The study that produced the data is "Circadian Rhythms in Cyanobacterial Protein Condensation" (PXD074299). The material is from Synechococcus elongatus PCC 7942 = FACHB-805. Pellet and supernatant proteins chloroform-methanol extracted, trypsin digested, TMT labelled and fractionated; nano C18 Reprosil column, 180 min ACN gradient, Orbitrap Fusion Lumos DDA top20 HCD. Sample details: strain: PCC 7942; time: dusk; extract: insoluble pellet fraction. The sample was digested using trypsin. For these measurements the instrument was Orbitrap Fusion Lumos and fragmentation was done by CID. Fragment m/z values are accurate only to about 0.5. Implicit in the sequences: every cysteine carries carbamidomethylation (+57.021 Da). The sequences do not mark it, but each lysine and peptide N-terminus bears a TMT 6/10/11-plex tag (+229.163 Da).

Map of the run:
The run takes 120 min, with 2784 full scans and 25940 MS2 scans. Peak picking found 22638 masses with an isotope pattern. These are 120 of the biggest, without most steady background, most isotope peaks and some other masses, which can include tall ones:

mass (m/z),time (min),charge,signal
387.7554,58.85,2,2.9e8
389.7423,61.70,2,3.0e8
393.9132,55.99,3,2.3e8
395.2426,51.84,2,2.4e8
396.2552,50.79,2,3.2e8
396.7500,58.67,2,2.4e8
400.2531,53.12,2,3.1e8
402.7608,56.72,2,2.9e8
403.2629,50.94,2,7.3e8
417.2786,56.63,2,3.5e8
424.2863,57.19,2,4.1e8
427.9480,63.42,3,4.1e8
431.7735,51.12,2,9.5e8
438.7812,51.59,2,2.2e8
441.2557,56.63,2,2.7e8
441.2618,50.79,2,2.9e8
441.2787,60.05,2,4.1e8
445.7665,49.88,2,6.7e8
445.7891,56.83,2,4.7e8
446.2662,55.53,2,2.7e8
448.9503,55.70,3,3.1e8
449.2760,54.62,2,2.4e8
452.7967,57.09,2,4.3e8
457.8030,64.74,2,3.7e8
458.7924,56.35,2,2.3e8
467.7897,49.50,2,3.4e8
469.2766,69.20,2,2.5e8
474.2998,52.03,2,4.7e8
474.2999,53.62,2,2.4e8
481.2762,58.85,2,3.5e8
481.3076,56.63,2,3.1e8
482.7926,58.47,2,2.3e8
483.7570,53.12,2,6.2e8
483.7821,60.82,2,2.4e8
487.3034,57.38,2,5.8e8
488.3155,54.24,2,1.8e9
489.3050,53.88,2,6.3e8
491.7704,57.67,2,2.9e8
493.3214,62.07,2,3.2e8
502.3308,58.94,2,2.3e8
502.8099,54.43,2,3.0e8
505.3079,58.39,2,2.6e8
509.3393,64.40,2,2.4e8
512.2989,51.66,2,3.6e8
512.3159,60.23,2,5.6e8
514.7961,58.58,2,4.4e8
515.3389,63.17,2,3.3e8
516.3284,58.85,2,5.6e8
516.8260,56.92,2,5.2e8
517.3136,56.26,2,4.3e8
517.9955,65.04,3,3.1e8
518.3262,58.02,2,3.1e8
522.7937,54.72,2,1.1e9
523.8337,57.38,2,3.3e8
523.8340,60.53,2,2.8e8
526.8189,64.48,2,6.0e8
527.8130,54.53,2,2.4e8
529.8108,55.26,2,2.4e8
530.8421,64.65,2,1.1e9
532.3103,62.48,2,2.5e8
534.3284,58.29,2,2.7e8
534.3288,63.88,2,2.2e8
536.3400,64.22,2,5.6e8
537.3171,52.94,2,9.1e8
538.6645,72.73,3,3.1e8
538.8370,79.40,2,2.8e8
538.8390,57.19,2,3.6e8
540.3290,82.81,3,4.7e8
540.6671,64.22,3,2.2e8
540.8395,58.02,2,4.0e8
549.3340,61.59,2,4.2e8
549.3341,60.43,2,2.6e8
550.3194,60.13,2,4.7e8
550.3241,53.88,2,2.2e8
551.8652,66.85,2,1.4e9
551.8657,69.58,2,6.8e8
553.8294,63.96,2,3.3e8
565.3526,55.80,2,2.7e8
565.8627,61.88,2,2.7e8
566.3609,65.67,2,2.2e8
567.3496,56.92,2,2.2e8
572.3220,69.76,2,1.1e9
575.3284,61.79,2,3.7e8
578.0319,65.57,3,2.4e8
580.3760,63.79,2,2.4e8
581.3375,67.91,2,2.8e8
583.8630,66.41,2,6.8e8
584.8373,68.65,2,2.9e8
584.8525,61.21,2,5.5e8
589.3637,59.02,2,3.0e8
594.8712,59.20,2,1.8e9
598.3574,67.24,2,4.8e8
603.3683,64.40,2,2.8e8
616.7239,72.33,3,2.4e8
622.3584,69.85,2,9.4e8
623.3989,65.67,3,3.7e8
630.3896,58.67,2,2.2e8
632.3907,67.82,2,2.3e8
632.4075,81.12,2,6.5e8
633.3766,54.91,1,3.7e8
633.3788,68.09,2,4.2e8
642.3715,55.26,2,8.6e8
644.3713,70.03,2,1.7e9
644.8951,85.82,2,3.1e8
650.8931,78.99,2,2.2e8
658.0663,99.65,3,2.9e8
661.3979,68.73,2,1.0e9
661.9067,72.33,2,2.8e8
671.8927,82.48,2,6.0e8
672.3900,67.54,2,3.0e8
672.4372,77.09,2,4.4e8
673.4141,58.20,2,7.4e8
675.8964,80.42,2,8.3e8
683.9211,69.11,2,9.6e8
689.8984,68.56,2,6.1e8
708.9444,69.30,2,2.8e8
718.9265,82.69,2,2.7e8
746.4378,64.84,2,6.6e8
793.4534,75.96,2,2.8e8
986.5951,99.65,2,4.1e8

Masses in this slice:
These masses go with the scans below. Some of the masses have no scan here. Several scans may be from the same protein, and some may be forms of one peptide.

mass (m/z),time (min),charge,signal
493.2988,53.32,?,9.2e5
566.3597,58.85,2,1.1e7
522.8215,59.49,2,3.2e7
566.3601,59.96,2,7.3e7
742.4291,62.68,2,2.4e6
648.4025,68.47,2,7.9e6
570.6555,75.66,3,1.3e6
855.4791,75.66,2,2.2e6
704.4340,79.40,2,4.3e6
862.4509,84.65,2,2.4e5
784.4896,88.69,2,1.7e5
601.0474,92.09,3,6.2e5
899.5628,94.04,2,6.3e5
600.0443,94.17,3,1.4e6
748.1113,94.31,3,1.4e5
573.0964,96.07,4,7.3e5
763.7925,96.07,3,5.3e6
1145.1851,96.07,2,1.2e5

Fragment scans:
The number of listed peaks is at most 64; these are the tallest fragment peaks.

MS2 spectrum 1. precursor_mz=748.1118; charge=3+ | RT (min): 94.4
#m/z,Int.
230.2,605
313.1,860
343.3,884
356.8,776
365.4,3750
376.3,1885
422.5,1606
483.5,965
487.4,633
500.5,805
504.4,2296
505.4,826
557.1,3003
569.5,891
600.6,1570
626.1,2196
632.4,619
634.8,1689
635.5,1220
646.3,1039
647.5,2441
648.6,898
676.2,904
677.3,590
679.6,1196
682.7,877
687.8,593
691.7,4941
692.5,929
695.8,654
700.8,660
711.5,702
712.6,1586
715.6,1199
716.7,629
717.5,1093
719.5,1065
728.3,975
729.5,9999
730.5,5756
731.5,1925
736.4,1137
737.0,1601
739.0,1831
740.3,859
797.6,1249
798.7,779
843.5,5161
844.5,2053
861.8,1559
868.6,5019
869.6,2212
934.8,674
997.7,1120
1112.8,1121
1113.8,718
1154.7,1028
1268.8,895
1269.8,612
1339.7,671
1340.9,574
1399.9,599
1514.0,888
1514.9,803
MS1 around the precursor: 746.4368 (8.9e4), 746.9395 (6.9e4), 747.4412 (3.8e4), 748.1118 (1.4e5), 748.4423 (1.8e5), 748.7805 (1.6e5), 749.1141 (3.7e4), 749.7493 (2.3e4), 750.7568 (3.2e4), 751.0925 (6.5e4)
Peptide: LLILDAPFSSLNPQQK (99%)
Source protein: Nuclease SbcCD subunit C (Synpcc7942_2563, Q54762)
Assigned peaks:
mz,ion
729.5,y4
730.5,y4 13C
843.5,y5
868.6,b6
691.7,b11-H2O(2+)
365.4,y4(2+)
557.1,b8(2+)
504.4,y2
869.6,b6 13C
844.5,y5 13C
376.3,y1
422.5,y5(2+)
600.6,b9(2+)
797.6,b5
1112.8,b8
483.5,b7(2+)
1268.8,b10-H2O
569.5,b3
1514.0,b12
343.3,b1
505.4,y2 13C
1514.9,b12 13C
798.7,b5 13C
1113.8,b8 13C
711.5,y4-H2O
700.8,b11(2+)
487.4,y2-NH3
632.4,y3
1269.8,b10-H2O 13C
1399.9,b11
687.8,y10(2+)

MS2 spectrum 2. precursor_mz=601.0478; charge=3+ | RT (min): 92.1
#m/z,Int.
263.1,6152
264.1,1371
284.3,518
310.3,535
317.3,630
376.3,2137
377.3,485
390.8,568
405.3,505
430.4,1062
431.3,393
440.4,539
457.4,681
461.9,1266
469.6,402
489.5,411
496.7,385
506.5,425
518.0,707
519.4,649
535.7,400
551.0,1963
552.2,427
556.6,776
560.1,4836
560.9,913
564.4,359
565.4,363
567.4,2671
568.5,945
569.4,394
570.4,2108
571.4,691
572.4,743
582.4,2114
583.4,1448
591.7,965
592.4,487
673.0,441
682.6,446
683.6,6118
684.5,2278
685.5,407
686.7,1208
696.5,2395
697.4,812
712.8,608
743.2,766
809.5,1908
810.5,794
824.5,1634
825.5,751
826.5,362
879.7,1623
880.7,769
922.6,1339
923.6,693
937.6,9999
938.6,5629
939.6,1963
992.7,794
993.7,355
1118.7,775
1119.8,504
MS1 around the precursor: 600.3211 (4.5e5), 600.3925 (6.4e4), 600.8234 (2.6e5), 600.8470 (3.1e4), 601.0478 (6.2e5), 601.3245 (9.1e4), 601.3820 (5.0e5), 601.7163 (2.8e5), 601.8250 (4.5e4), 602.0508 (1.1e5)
Peptide: QVLIPVLIEHLAAR (99%)
Source protein: Phosphoglucomutase (Synpcc7942_1268, Q31NS1)
Assigned peaks:
mz,ion
683.6,b4
560.1,y10(2+)
567.4,y5
696.5,y6
684.5,b4 13C
570.4,b3
551.0,y10-H2O(2+)
809.5,y7
879.7,b6
922.6,y8
461.9,y8(2+)
686.7,b10(2+)
430.4,y4
568.5,y5 13C
697.4,y6 13C
810.5,y7 13C
992.7,b7
1118.7,y10
880.7,b6 13C
743.2,b11(2+)
923.6,y8 13C
571.4,b3 13C
457.4,b2
317.3,y3
284.3,y5(2+)
405.3,y7(2+)
1119.8,y10 13C
673.0,y12(2+)
431.3,y4 13C
993.7,b7 13C

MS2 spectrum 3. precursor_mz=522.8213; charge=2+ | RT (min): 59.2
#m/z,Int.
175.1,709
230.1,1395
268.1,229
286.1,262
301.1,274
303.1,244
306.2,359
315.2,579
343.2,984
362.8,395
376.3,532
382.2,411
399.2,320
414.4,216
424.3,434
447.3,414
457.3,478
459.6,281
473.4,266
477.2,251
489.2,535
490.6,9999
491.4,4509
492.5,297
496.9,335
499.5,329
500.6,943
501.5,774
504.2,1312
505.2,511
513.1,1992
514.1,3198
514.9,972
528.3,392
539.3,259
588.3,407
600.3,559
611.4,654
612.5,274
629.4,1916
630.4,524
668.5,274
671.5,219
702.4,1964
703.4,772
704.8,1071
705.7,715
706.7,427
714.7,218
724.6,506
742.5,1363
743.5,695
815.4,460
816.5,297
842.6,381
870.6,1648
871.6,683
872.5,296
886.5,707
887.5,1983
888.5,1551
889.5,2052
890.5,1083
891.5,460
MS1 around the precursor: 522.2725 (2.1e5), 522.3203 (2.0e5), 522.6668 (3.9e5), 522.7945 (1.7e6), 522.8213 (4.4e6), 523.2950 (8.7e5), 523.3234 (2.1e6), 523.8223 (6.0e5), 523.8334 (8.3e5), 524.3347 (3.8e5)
Peptide: LNATLQR (99%)
Source protein: Phycobilisome rod linker polypeptide (Synpcc7942_1049, Q31PE0)
Assigned peaks:
mz,ion
514.1,prec-H2O(2+)
702.4,y6
629.4,b4
870.6,b6
742.5,b5
343.2,b1
703.4,y6 13C
175.1,y1
743.5,b5 13C
871.6,b6 13C
611.4,b4-H2O
315.2,a1
630.4,b4 13C
724.6,b5-H2O
457.3,b2
588.3,y5
528.3,b3
842.6,a6
399.2,y3-NH3
303.1,y2

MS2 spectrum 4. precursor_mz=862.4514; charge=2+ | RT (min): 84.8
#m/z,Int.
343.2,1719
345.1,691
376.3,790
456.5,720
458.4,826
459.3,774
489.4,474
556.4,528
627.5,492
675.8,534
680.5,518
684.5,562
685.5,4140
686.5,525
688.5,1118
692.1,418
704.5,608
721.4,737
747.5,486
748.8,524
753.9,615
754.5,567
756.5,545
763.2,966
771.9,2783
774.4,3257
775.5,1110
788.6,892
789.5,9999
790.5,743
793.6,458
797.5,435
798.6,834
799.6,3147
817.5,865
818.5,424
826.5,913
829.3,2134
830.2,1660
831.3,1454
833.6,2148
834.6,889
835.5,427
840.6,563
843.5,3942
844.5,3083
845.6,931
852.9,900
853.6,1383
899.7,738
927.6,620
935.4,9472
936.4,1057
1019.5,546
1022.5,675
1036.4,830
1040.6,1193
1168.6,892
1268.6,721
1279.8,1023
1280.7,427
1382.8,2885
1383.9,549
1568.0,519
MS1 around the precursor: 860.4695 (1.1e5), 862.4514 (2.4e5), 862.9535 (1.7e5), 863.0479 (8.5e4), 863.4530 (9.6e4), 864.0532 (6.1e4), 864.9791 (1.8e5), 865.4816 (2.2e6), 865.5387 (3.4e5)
Peptide: LITMTPPGQCLTY (99%)
Source protein: UDP-N-acetylmuramoyl-L-alanyl-D-glutamate--2,6-diaminopimelate ligase (murE, Q31N55)
Assigned peaks:
mz,ion
789.5,b5
935.4,y8
343.2,b1
853.6,prec-H2O(2+)
1040.6,b8
688.5,b4
936.4,y8 13C
1168.6,b9
1036.4,y9
790.5,b5 13C
1268.6,y11
456.5,b2
1022.5,b8-H2O
684.5,y5
1019.5,y9-NH3
556.4,y4

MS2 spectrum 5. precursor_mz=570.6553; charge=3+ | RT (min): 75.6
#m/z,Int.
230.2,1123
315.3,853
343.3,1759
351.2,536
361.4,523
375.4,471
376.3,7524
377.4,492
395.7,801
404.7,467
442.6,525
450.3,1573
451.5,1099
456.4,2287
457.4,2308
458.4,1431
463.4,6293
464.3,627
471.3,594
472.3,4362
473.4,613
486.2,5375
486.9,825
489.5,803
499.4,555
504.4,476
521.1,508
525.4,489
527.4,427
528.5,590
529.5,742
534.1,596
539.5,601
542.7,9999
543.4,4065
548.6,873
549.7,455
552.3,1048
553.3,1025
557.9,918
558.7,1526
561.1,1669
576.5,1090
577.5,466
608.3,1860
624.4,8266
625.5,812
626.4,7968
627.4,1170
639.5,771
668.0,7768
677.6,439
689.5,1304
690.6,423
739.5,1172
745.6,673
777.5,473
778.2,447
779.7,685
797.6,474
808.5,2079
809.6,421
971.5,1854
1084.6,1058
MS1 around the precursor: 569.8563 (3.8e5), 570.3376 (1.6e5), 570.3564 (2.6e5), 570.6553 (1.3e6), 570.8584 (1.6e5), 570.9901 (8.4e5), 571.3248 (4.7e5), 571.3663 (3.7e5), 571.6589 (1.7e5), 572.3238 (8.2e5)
Peptide: GSYASLYLYSK (99%)
Source protein: Modulator of DNA gyrase (Synpcc7942_1289, Q31NQ0)
Assigned peaks:
mz,ion
542.7,b8(2+)
624.4,b9(2+)
626.4,y3
668.0,b10(2+)
376.3,y1
463.4,y2
486.2,b7(2+)
808.5,b6
608.3,b4
971.5,b7
739.5,y4
627.4,y3 13C
1084.6,b8
464.3,y2 13C
499.4,y6-H2O(2+)
377.4,y1 13C
404.7,b6(2+)
809.6,b6 13C

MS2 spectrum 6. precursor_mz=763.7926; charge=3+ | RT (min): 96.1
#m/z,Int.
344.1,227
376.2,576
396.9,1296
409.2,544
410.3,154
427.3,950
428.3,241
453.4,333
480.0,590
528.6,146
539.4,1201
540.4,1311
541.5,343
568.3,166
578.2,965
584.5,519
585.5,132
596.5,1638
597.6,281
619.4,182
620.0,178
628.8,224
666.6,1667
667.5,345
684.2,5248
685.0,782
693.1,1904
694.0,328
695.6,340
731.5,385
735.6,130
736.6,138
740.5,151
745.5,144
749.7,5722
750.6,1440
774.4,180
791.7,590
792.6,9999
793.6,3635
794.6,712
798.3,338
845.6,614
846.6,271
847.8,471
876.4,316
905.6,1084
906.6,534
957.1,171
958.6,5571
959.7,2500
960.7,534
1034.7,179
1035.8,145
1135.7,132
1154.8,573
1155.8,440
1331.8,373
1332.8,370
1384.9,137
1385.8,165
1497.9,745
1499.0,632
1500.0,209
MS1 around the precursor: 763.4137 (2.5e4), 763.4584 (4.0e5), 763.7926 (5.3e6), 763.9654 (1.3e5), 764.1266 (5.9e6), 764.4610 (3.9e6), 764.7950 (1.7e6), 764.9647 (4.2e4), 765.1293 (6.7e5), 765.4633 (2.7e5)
Peptide: VAALFNIPVTELPVGYK (99%)
Source protein: Phosphoglucomutase (Synpcc7942_1268, Q31NS1)
Assigned peaks:
mz,ion
792.6,y5
749.7,b12(2+)
958.6,b7
684.2,b11-H2O(2+)
793.6,y5 13C
959.7,b7 13C
693.1,b11(2+)
666.6,y10(2+)
596.5,y3
396.9,y5(2+)
539.4,y2
905.6,y6
578.2,b9(2+)
1497.9,b12
1499.0,b12 13C
845.6,b6
376.2,y1
1154.8,b9
906.6,y6 13C
584.5,b4
847.8,b14(2+)
1155.8,b9 13C
731.5,b5
1331.8,y10
1332.8,y10 13C
695.6,y4
597.6,y3 13C
846.6,b6 13C
1384.9,b11
1135.7,y8
585.5,b4 13C

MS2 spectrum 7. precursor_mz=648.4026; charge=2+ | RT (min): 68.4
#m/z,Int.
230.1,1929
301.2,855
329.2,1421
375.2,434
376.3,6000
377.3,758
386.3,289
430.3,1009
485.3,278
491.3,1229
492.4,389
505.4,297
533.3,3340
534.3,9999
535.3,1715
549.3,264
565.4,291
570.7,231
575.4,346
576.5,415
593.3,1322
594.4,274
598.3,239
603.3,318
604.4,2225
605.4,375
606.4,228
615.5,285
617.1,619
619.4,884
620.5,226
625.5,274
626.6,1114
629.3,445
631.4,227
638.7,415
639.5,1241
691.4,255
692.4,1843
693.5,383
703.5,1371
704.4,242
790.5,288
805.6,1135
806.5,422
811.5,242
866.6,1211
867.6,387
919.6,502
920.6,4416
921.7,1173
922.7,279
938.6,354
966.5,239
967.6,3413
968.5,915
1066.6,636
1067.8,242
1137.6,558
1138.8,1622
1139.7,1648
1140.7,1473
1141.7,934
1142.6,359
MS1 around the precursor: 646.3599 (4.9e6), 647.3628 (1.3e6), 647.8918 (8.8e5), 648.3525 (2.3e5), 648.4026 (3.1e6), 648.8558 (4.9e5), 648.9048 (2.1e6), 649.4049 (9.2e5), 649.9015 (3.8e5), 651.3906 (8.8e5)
Peptide: VTYVIDK (99%)
Source protein: thioredoxin-dependent peroxiredoxin (Synpcc7942_1942, Q31LU7)
Assigned peaks:
mz,ion
376.3,y1
920.6,b6
967.6,y6
604.4,y3
692.4,b4
329.2,b1
703.5,y4
593.3,b3
639.5,prec-H2O(2+)
491.3,y2
866.6,y5
921.7,b6 13C
805.6,b5
430.3,b2
968.5,y6 13C
301.2,a1
377.3,y1 13C
806.5,b5 13C
492.4,y2 13C
867.6,y5 13C
693.5,b4 13C
605.4,y3 13C
575.4,b3-H2O
565.4,a3
594.4,b3 13C
704.4,y4 13C

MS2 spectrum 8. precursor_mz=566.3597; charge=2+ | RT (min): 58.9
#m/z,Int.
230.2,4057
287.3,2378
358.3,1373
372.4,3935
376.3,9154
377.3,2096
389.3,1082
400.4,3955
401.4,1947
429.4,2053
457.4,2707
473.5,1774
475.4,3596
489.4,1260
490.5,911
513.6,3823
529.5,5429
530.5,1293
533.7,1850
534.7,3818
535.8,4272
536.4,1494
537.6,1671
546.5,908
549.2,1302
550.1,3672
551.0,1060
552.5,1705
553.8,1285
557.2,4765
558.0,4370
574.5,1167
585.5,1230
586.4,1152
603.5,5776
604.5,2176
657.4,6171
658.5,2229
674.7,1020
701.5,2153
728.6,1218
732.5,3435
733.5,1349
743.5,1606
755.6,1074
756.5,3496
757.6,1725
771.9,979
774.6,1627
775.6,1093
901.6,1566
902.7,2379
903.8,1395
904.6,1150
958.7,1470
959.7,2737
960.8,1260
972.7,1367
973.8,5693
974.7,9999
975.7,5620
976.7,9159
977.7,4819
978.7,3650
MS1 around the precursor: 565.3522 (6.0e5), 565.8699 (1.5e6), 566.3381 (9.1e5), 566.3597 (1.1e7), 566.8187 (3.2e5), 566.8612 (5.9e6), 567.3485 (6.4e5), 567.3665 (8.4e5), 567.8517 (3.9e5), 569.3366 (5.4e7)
Peptide: GAVDAIK (95%)
Source protein: Potassium-transporting ATPase ATP-binding subunit (kdpB, Q31MM0)
Assigned peaks:
mz,ion
376.3,y1
557.2,prec-H2O(2+)
756.5,b6
457.4,b3
287.3,b1
377.3,y1 13C
429.4,a3
757.6,b6 13C
774.6,y5
358.3,b2
489.4,y2

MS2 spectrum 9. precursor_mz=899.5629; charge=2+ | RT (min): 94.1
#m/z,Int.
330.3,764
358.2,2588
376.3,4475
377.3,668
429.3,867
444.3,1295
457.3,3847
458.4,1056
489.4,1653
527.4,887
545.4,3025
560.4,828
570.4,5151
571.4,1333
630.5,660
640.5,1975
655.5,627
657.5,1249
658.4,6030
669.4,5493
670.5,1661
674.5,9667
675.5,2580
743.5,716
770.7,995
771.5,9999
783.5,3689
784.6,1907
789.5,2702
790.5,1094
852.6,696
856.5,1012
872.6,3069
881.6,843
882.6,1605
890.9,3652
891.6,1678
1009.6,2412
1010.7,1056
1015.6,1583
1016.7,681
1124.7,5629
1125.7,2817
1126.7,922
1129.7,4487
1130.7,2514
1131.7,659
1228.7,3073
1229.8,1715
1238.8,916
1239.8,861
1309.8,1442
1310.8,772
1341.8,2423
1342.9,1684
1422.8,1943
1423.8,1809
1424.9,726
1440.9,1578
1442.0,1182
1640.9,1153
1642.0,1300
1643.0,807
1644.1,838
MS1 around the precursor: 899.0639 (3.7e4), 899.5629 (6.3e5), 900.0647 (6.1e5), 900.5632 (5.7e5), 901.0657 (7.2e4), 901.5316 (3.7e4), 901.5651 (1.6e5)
Peptide: QVLVNLLDNAIK (99%)
Source protein: Adaptive-response sensory kinase SasA (sasA, Q06904)
Assigned peaks:
mz,ion
674.5,y4
1124.7,b8
669.4,b4
570.4,b3
1129.7,y8
376.3,y1
457.3,b2
783.5,b5
890.9,prec-H2O(2+)
1228.7,y9
1125.7,b8 13C
789.5,y5
358.2,b1
675.5,y4 13C
1130.7,y8 13C
1341.8,y10
1009.6,b7
1422.8,b11
784.6,b5 13C
1423.8,b11 13C
1229.8,y9 13C
1342.9,y10 13C
670.5,b4 13C
489.4,y2
1015.6,y7
1440.9,y11
1309.8,b10
571.4,b3 13C
657.5,y4-NH3
1442.0,y11 13C
790.5,y5 13C
458.4,b2 13C
1010.7,b7 13C
1238.8,b9
429.3,a2
1239.8,b9 13C
560.4,y3
1310.8,b10 13C
330.3,a1
1016.7,y7 13C
377.3,y1 13C

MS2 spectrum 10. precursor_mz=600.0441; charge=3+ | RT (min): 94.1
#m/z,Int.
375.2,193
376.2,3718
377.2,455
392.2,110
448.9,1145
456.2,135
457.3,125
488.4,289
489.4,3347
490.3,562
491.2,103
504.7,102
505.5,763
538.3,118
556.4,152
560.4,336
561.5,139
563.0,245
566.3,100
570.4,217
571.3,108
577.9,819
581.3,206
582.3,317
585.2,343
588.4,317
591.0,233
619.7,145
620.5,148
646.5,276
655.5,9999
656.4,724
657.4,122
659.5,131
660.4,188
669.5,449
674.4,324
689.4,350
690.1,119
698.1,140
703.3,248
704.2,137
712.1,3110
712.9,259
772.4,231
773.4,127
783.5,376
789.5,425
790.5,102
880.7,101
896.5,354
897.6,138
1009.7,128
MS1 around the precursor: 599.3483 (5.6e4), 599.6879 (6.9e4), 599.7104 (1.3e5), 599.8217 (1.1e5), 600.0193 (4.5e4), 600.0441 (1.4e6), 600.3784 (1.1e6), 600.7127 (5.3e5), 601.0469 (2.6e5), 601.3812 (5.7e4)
Same neutral mass as scan 9, at another charge and at about the same time. Recurring here: scan 9's b3, b4, b5, y1, y2, y3, y4 and y5.
Peptide: QVLVNLLDNAIK (99%)
Source protein: Adaptive-response sensory kinase SasA (sasA, Q06904)
Assigned peaks:
mz,ion
655.5,b10(2+)
376.2,y1
489.4,y2
712.1,b11(2+)
448.9,b6(2+)
505.5,b7(2+)
490.3,y2 13C
377.2,y1 13C
669.5,b4
789.5,y5
783.5,b5
896.5,b6
560.4,y3
674.4,y4
646.5,b10-H2O(2+)
563.0,b8(2+)
772.4,y5-NH3
570.4,b3
561.5,y3 13C
897.6,b6 13C
773.4,y5-NH3 13C
571.3,b3 13C
790.5,y5 13C

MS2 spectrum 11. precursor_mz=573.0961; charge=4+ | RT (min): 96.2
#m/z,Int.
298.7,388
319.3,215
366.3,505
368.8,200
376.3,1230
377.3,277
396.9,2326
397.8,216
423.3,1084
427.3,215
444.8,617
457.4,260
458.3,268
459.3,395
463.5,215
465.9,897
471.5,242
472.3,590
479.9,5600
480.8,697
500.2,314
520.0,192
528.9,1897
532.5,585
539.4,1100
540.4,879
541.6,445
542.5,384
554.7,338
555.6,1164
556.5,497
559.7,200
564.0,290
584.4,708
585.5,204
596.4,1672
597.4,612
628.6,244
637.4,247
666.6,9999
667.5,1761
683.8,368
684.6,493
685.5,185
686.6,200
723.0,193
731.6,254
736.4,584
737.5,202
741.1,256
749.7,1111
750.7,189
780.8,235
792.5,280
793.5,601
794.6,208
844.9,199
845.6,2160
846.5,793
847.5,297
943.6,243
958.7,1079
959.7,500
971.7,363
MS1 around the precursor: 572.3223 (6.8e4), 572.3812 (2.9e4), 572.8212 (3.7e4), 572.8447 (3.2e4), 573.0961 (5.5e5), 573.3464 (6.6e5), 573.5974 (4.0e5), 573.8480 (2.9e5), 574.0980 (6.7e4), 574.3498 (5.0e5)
Same neutral mass as scan 6, in a different charge state and at about the same time. Shared peaks include scan 6's b7, b12(2+), y1, y2, y3, y5, y5(2+) and y10(2+).
Peptide: VAALFNIPVTELPVGYK (99%)
Source protein: Phosphoglucomutase (Synpcc7942_1268, Q31NS1)
Assigned peaks:
mz,ion
666.6,y10(2+)
479.9,b7(2+)
396.9,y5(2+)
845.6,b6
596.4,y3
376.3,y1
749.7,b12(2+)
539.4,y2
423.3,b6(2+)
958.7,b7
846.5,b6 13C
584.4,b4
597.4,y3 13C
959.7,b7 13C
792.5,y5
377.3,y1 13C
731.6,b5
471.5,b3
585.5,b4 13C

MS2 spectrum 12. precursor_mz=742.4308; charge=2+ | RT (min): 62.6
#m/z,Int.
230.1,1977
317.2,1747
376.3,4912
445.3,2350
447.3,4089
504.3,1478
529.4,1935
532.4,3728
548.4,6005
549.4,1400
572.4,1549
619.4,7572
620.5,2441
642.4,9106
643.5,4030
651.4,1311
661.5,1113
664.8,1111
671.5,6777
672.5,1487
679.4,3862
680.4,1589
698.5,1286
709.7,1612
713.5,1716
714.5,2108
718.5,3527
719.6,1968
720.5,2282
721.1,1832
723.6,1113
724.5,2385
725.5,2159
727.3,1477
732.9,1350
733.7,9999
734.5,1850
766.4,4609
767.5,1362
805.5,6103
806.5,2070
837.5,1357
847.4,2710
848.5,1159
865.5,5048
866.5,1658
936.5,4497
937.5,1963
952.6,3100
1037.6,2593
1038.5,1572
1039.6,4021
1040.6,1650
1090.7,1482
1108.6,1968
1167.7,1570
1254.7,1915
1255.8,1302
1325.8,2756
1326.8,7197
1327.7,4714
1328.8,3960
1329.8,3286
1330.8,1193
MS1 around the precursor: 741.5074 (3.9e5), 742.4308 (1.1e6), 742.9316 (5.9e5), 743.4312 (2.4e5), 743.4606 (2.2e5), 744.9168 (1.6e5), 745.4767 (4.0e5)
Peptide: SQSFSVATAK (99%)
Source protein: Adaptive-response sensory kinase SasA (sasA, Q06904)
Assigned peaks:
mz,ion
733.7,prec-H2O(2+)
619.4,y4
805.5,y6
548.4,y3
865.5,b6
376.3,y1
766.4,b5
936.5,b7
447.3,y2
1039.6,y8
679.4,b4
532.4,b3
718.5,y5
952.6,y7
847.4,b6-H2O
1037.6,b8
620.5,y4 13C
445.3,b2
806.5,y6 13C
719.6,y5 13C
1108.6,b9
937.5,b7 13C
317.2,b1
866.5,b6 13C
1040.6,y8 13C
680.4,b4 13C
1038.5,b8 13C
1167.7,y9
1090.7,b9-H2O
504.3,a3
549.4,y3 13C
767.5,b5 13C
837.5,a6
651.4,a4
848.5,b6-H2O 13C

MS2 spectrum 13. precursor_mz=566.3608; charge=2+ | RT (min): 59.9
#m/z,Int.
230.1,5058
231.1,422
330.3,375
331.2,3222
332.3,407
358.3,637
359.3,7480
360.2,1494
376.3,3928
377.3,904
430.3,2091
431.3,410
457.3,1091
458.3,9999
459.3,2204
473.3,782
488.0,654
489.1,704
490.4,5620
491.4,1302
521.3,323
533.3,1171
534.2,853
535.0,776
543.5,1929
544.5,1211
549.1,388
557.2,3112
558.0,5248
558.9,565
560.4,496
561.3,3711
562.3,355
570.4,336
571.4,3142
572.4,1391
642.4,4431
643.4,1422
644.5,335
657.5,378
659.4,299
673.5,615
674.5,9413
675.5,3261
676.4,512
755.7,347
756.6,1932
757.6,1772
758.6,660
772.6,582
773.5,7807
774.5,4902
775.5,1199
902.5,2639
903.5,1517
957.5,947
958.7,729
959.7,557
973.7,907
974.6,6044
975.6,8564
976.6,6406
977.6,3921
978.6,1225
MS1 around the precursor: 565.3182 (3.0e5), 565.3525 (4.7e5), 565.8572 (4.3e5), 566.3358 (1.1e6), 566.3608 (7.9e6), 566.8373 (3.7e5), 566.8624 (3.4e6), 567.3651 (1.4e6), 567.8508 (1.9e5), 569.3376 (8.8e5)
Same precursor as scan 8. Recurring here: scan 8's b3, b6, y1 and y5.
Peptide: GAVDAIK (98%)
Source protein: Potassium-transporting ATPase ATP-binding subunit (kdpB, Q31MM0)
Assigned peaks:
mz,ion
774.5,y5
376.3,y1
675.5,y4
557.2,prec-H2O(2+)
756.6,b6
543.5,y3-NH3
775.5,y5 13C
457.3,b3
377.3,y1 13C
676.4,y4 13C
560.4,y3
657.5,y4-H2O
330.3,a2

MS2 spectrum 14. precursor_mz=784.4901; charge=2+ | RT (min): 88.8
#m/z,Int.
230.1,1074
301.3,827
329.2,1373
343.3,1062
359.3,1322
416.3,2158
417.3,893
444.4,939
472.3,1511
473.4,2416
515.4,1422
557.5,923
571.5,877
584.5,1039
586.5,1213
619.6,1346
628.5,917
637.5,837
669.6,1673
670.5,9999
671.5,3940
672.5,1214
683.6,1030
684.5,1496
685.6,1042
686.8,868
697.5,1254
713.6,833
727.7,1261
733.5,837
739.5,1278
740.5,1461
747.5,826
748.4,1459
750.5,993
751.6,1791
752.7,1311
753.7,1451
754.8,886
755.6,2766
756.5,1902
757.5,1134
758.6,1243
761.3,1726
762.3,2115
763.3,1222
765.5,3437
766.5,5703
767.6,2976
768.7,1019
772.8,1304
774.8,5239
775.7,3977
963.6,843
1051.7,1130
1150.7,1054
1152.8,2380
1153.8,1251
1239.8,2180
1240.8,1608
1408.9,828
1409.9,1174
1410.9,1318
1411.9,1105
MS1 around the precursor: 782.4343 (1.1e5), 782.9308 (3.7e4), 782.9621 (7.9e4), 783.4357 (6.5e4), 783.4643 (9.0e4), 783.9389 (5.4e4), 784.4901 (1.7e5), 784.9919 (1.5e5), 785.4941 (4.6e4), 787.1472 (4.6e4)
Peptide: VSPALLGTILAQR (90%)
Source protein: Adenylate/guanylate cyclase (Synpcc7942_2195, Q31L44)
Assigned peaks:
mz,ion
1152.8,y11
1239.8,y12
416.3,b2
1240.8,y12 13C
684.5,y6-NH3
740.5,y7-H2O
329.2,b1
697.5,b5
1153.8,y11 13C
758.6,y7
584.5,b4
301.3,a1

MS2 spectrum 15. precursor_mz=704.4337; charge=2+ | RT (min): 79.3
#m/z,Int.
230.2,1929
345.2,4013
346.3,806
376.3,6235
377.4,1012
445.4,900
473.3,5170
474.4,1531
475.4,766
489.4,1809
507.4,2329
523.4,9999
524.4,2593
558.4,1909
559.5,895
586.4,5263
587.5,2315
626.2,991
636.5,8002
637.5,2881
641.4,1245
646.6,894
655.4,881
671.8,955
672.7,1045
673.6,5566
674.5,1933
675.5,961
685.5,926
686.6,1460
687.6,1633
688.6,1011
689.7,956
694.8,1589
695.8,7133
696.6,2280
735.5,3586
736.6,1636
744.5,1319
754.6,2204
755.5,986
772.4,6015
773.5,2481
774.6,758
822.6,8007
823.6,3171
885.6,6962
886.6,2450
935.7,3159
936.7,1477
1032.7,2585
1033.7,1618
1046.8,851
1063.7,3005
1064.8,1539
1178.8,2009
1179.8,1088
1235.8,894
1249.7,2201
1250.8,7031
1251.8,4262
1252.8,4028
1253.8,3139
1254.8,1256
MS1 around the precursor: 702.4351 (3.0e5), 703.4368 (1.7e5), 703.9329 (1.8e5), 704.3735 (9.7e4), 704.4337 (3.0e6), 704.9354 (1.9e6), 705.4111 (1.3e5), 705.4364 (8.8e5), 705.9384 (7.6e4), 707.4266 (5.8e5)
Peptide: DQLSVIFK (99%)
Source protein: Adaptive-response sensory kinase SasA (sasA, Q06904)
Assigned peaks:
mz,ion
523.4,y2
822.6,y5
636.5,y3
695.8,prec-H2O(2+)
885.6,b6
376.3,y1
772.4,b5
673.6,b4
586.4,b3
473.3,b2
345.2,b1
735.5,y4
823.6,y5 13C
935.7,y6
1063.7,y7
637.5,y3 13C
524.4,y2 13C
1032.7,b7
773.5,b5 13C
886.6,b6 13C
587.5,b3 13C
674.5,b4 13C
558.4,a3
736.6,y4 13C
1033.7,b7 13C
1064.8,y7 13C
474.4,b2 13C
936.7,y6 13C
744.5,a5
377.4,y1 13C
445.4,a2
655.4,b4-H2O

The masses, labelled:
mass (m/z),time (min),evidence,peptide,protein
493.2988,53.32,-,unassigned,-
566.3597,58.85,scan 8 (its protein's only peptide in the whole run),GAVDAIK,kdpB (rests on one peptide)
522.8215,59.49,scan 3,LNATLQR,Phycobilisome rod linker polypeptide (Q31PE0)
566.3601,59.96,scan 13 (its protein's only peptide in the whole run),GAVDAIK,kdpB (rests on one peptide)
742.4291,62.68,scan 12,SQSFSVATAK,sasA
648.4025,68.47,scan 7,VTYVIDK,thioredoxin-dependent peroxiredoxin (Q31LU7)
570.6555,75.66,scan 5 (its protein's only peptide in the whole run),GSYASLYLYSK,Modulator of DNA gyrase (Q31NQ0) (rests on one peptide)
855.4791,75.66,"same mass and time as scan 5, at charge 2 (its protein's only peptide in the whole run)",GSYASLYLYSK,Modulator of DNA gyrase (Q31NQ0) (rests on one peptide)
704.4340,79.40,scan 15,DQLSVIFK,sasA
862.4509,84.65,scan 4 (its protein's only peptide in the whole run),LITMTPPGQCLTY,murE (rests on one peptide)
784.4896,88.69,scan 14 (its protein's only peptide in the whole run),VSPALLGTILAQR,Adenylate/guanylate cyclase (Q31L44) (rests on one peptide)
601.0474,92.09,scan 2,QVLIPVLIEHLAAR,Phosphoglucomutase (Q31NS1)
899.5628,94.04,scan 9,QVLVNLLDNAIK,sasA
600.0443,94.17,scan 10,QVLVNLLDNAIK,sasA
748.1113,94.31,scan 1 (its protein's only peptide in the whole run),LLILDAPFSSLNPQQK,Nuclease SbcCD subunit C (Q54762) (rests on one peptide)
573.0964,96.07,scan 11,VAALFNIPVTELPVGYK,Phosphoglucomutase (Q31NS1)
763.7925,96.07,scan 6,VAALFNIPVTELPVGYK,Phosphoglucomutase (Q31NS1)
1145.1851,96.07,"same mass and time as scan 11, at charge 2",VAALFNIPVTELPVGYK,Phosphoglucomutase (Q31NS1)

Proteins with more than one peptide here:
- Scans 2, 6 and 11: 2 peptides of Phosphoglucomutase (Synpcc7942_1268, Q31NS1). These scans cover residues 279-292 and 312-328 of its 484 residues.
- Scans 9, 10, 12 and 15: 3 peptides of Adaptive-response sensory kinase SasA (sasA, Q06904). These scans cover residues 181-190, 278-289 and 323-330 of its 387 residues.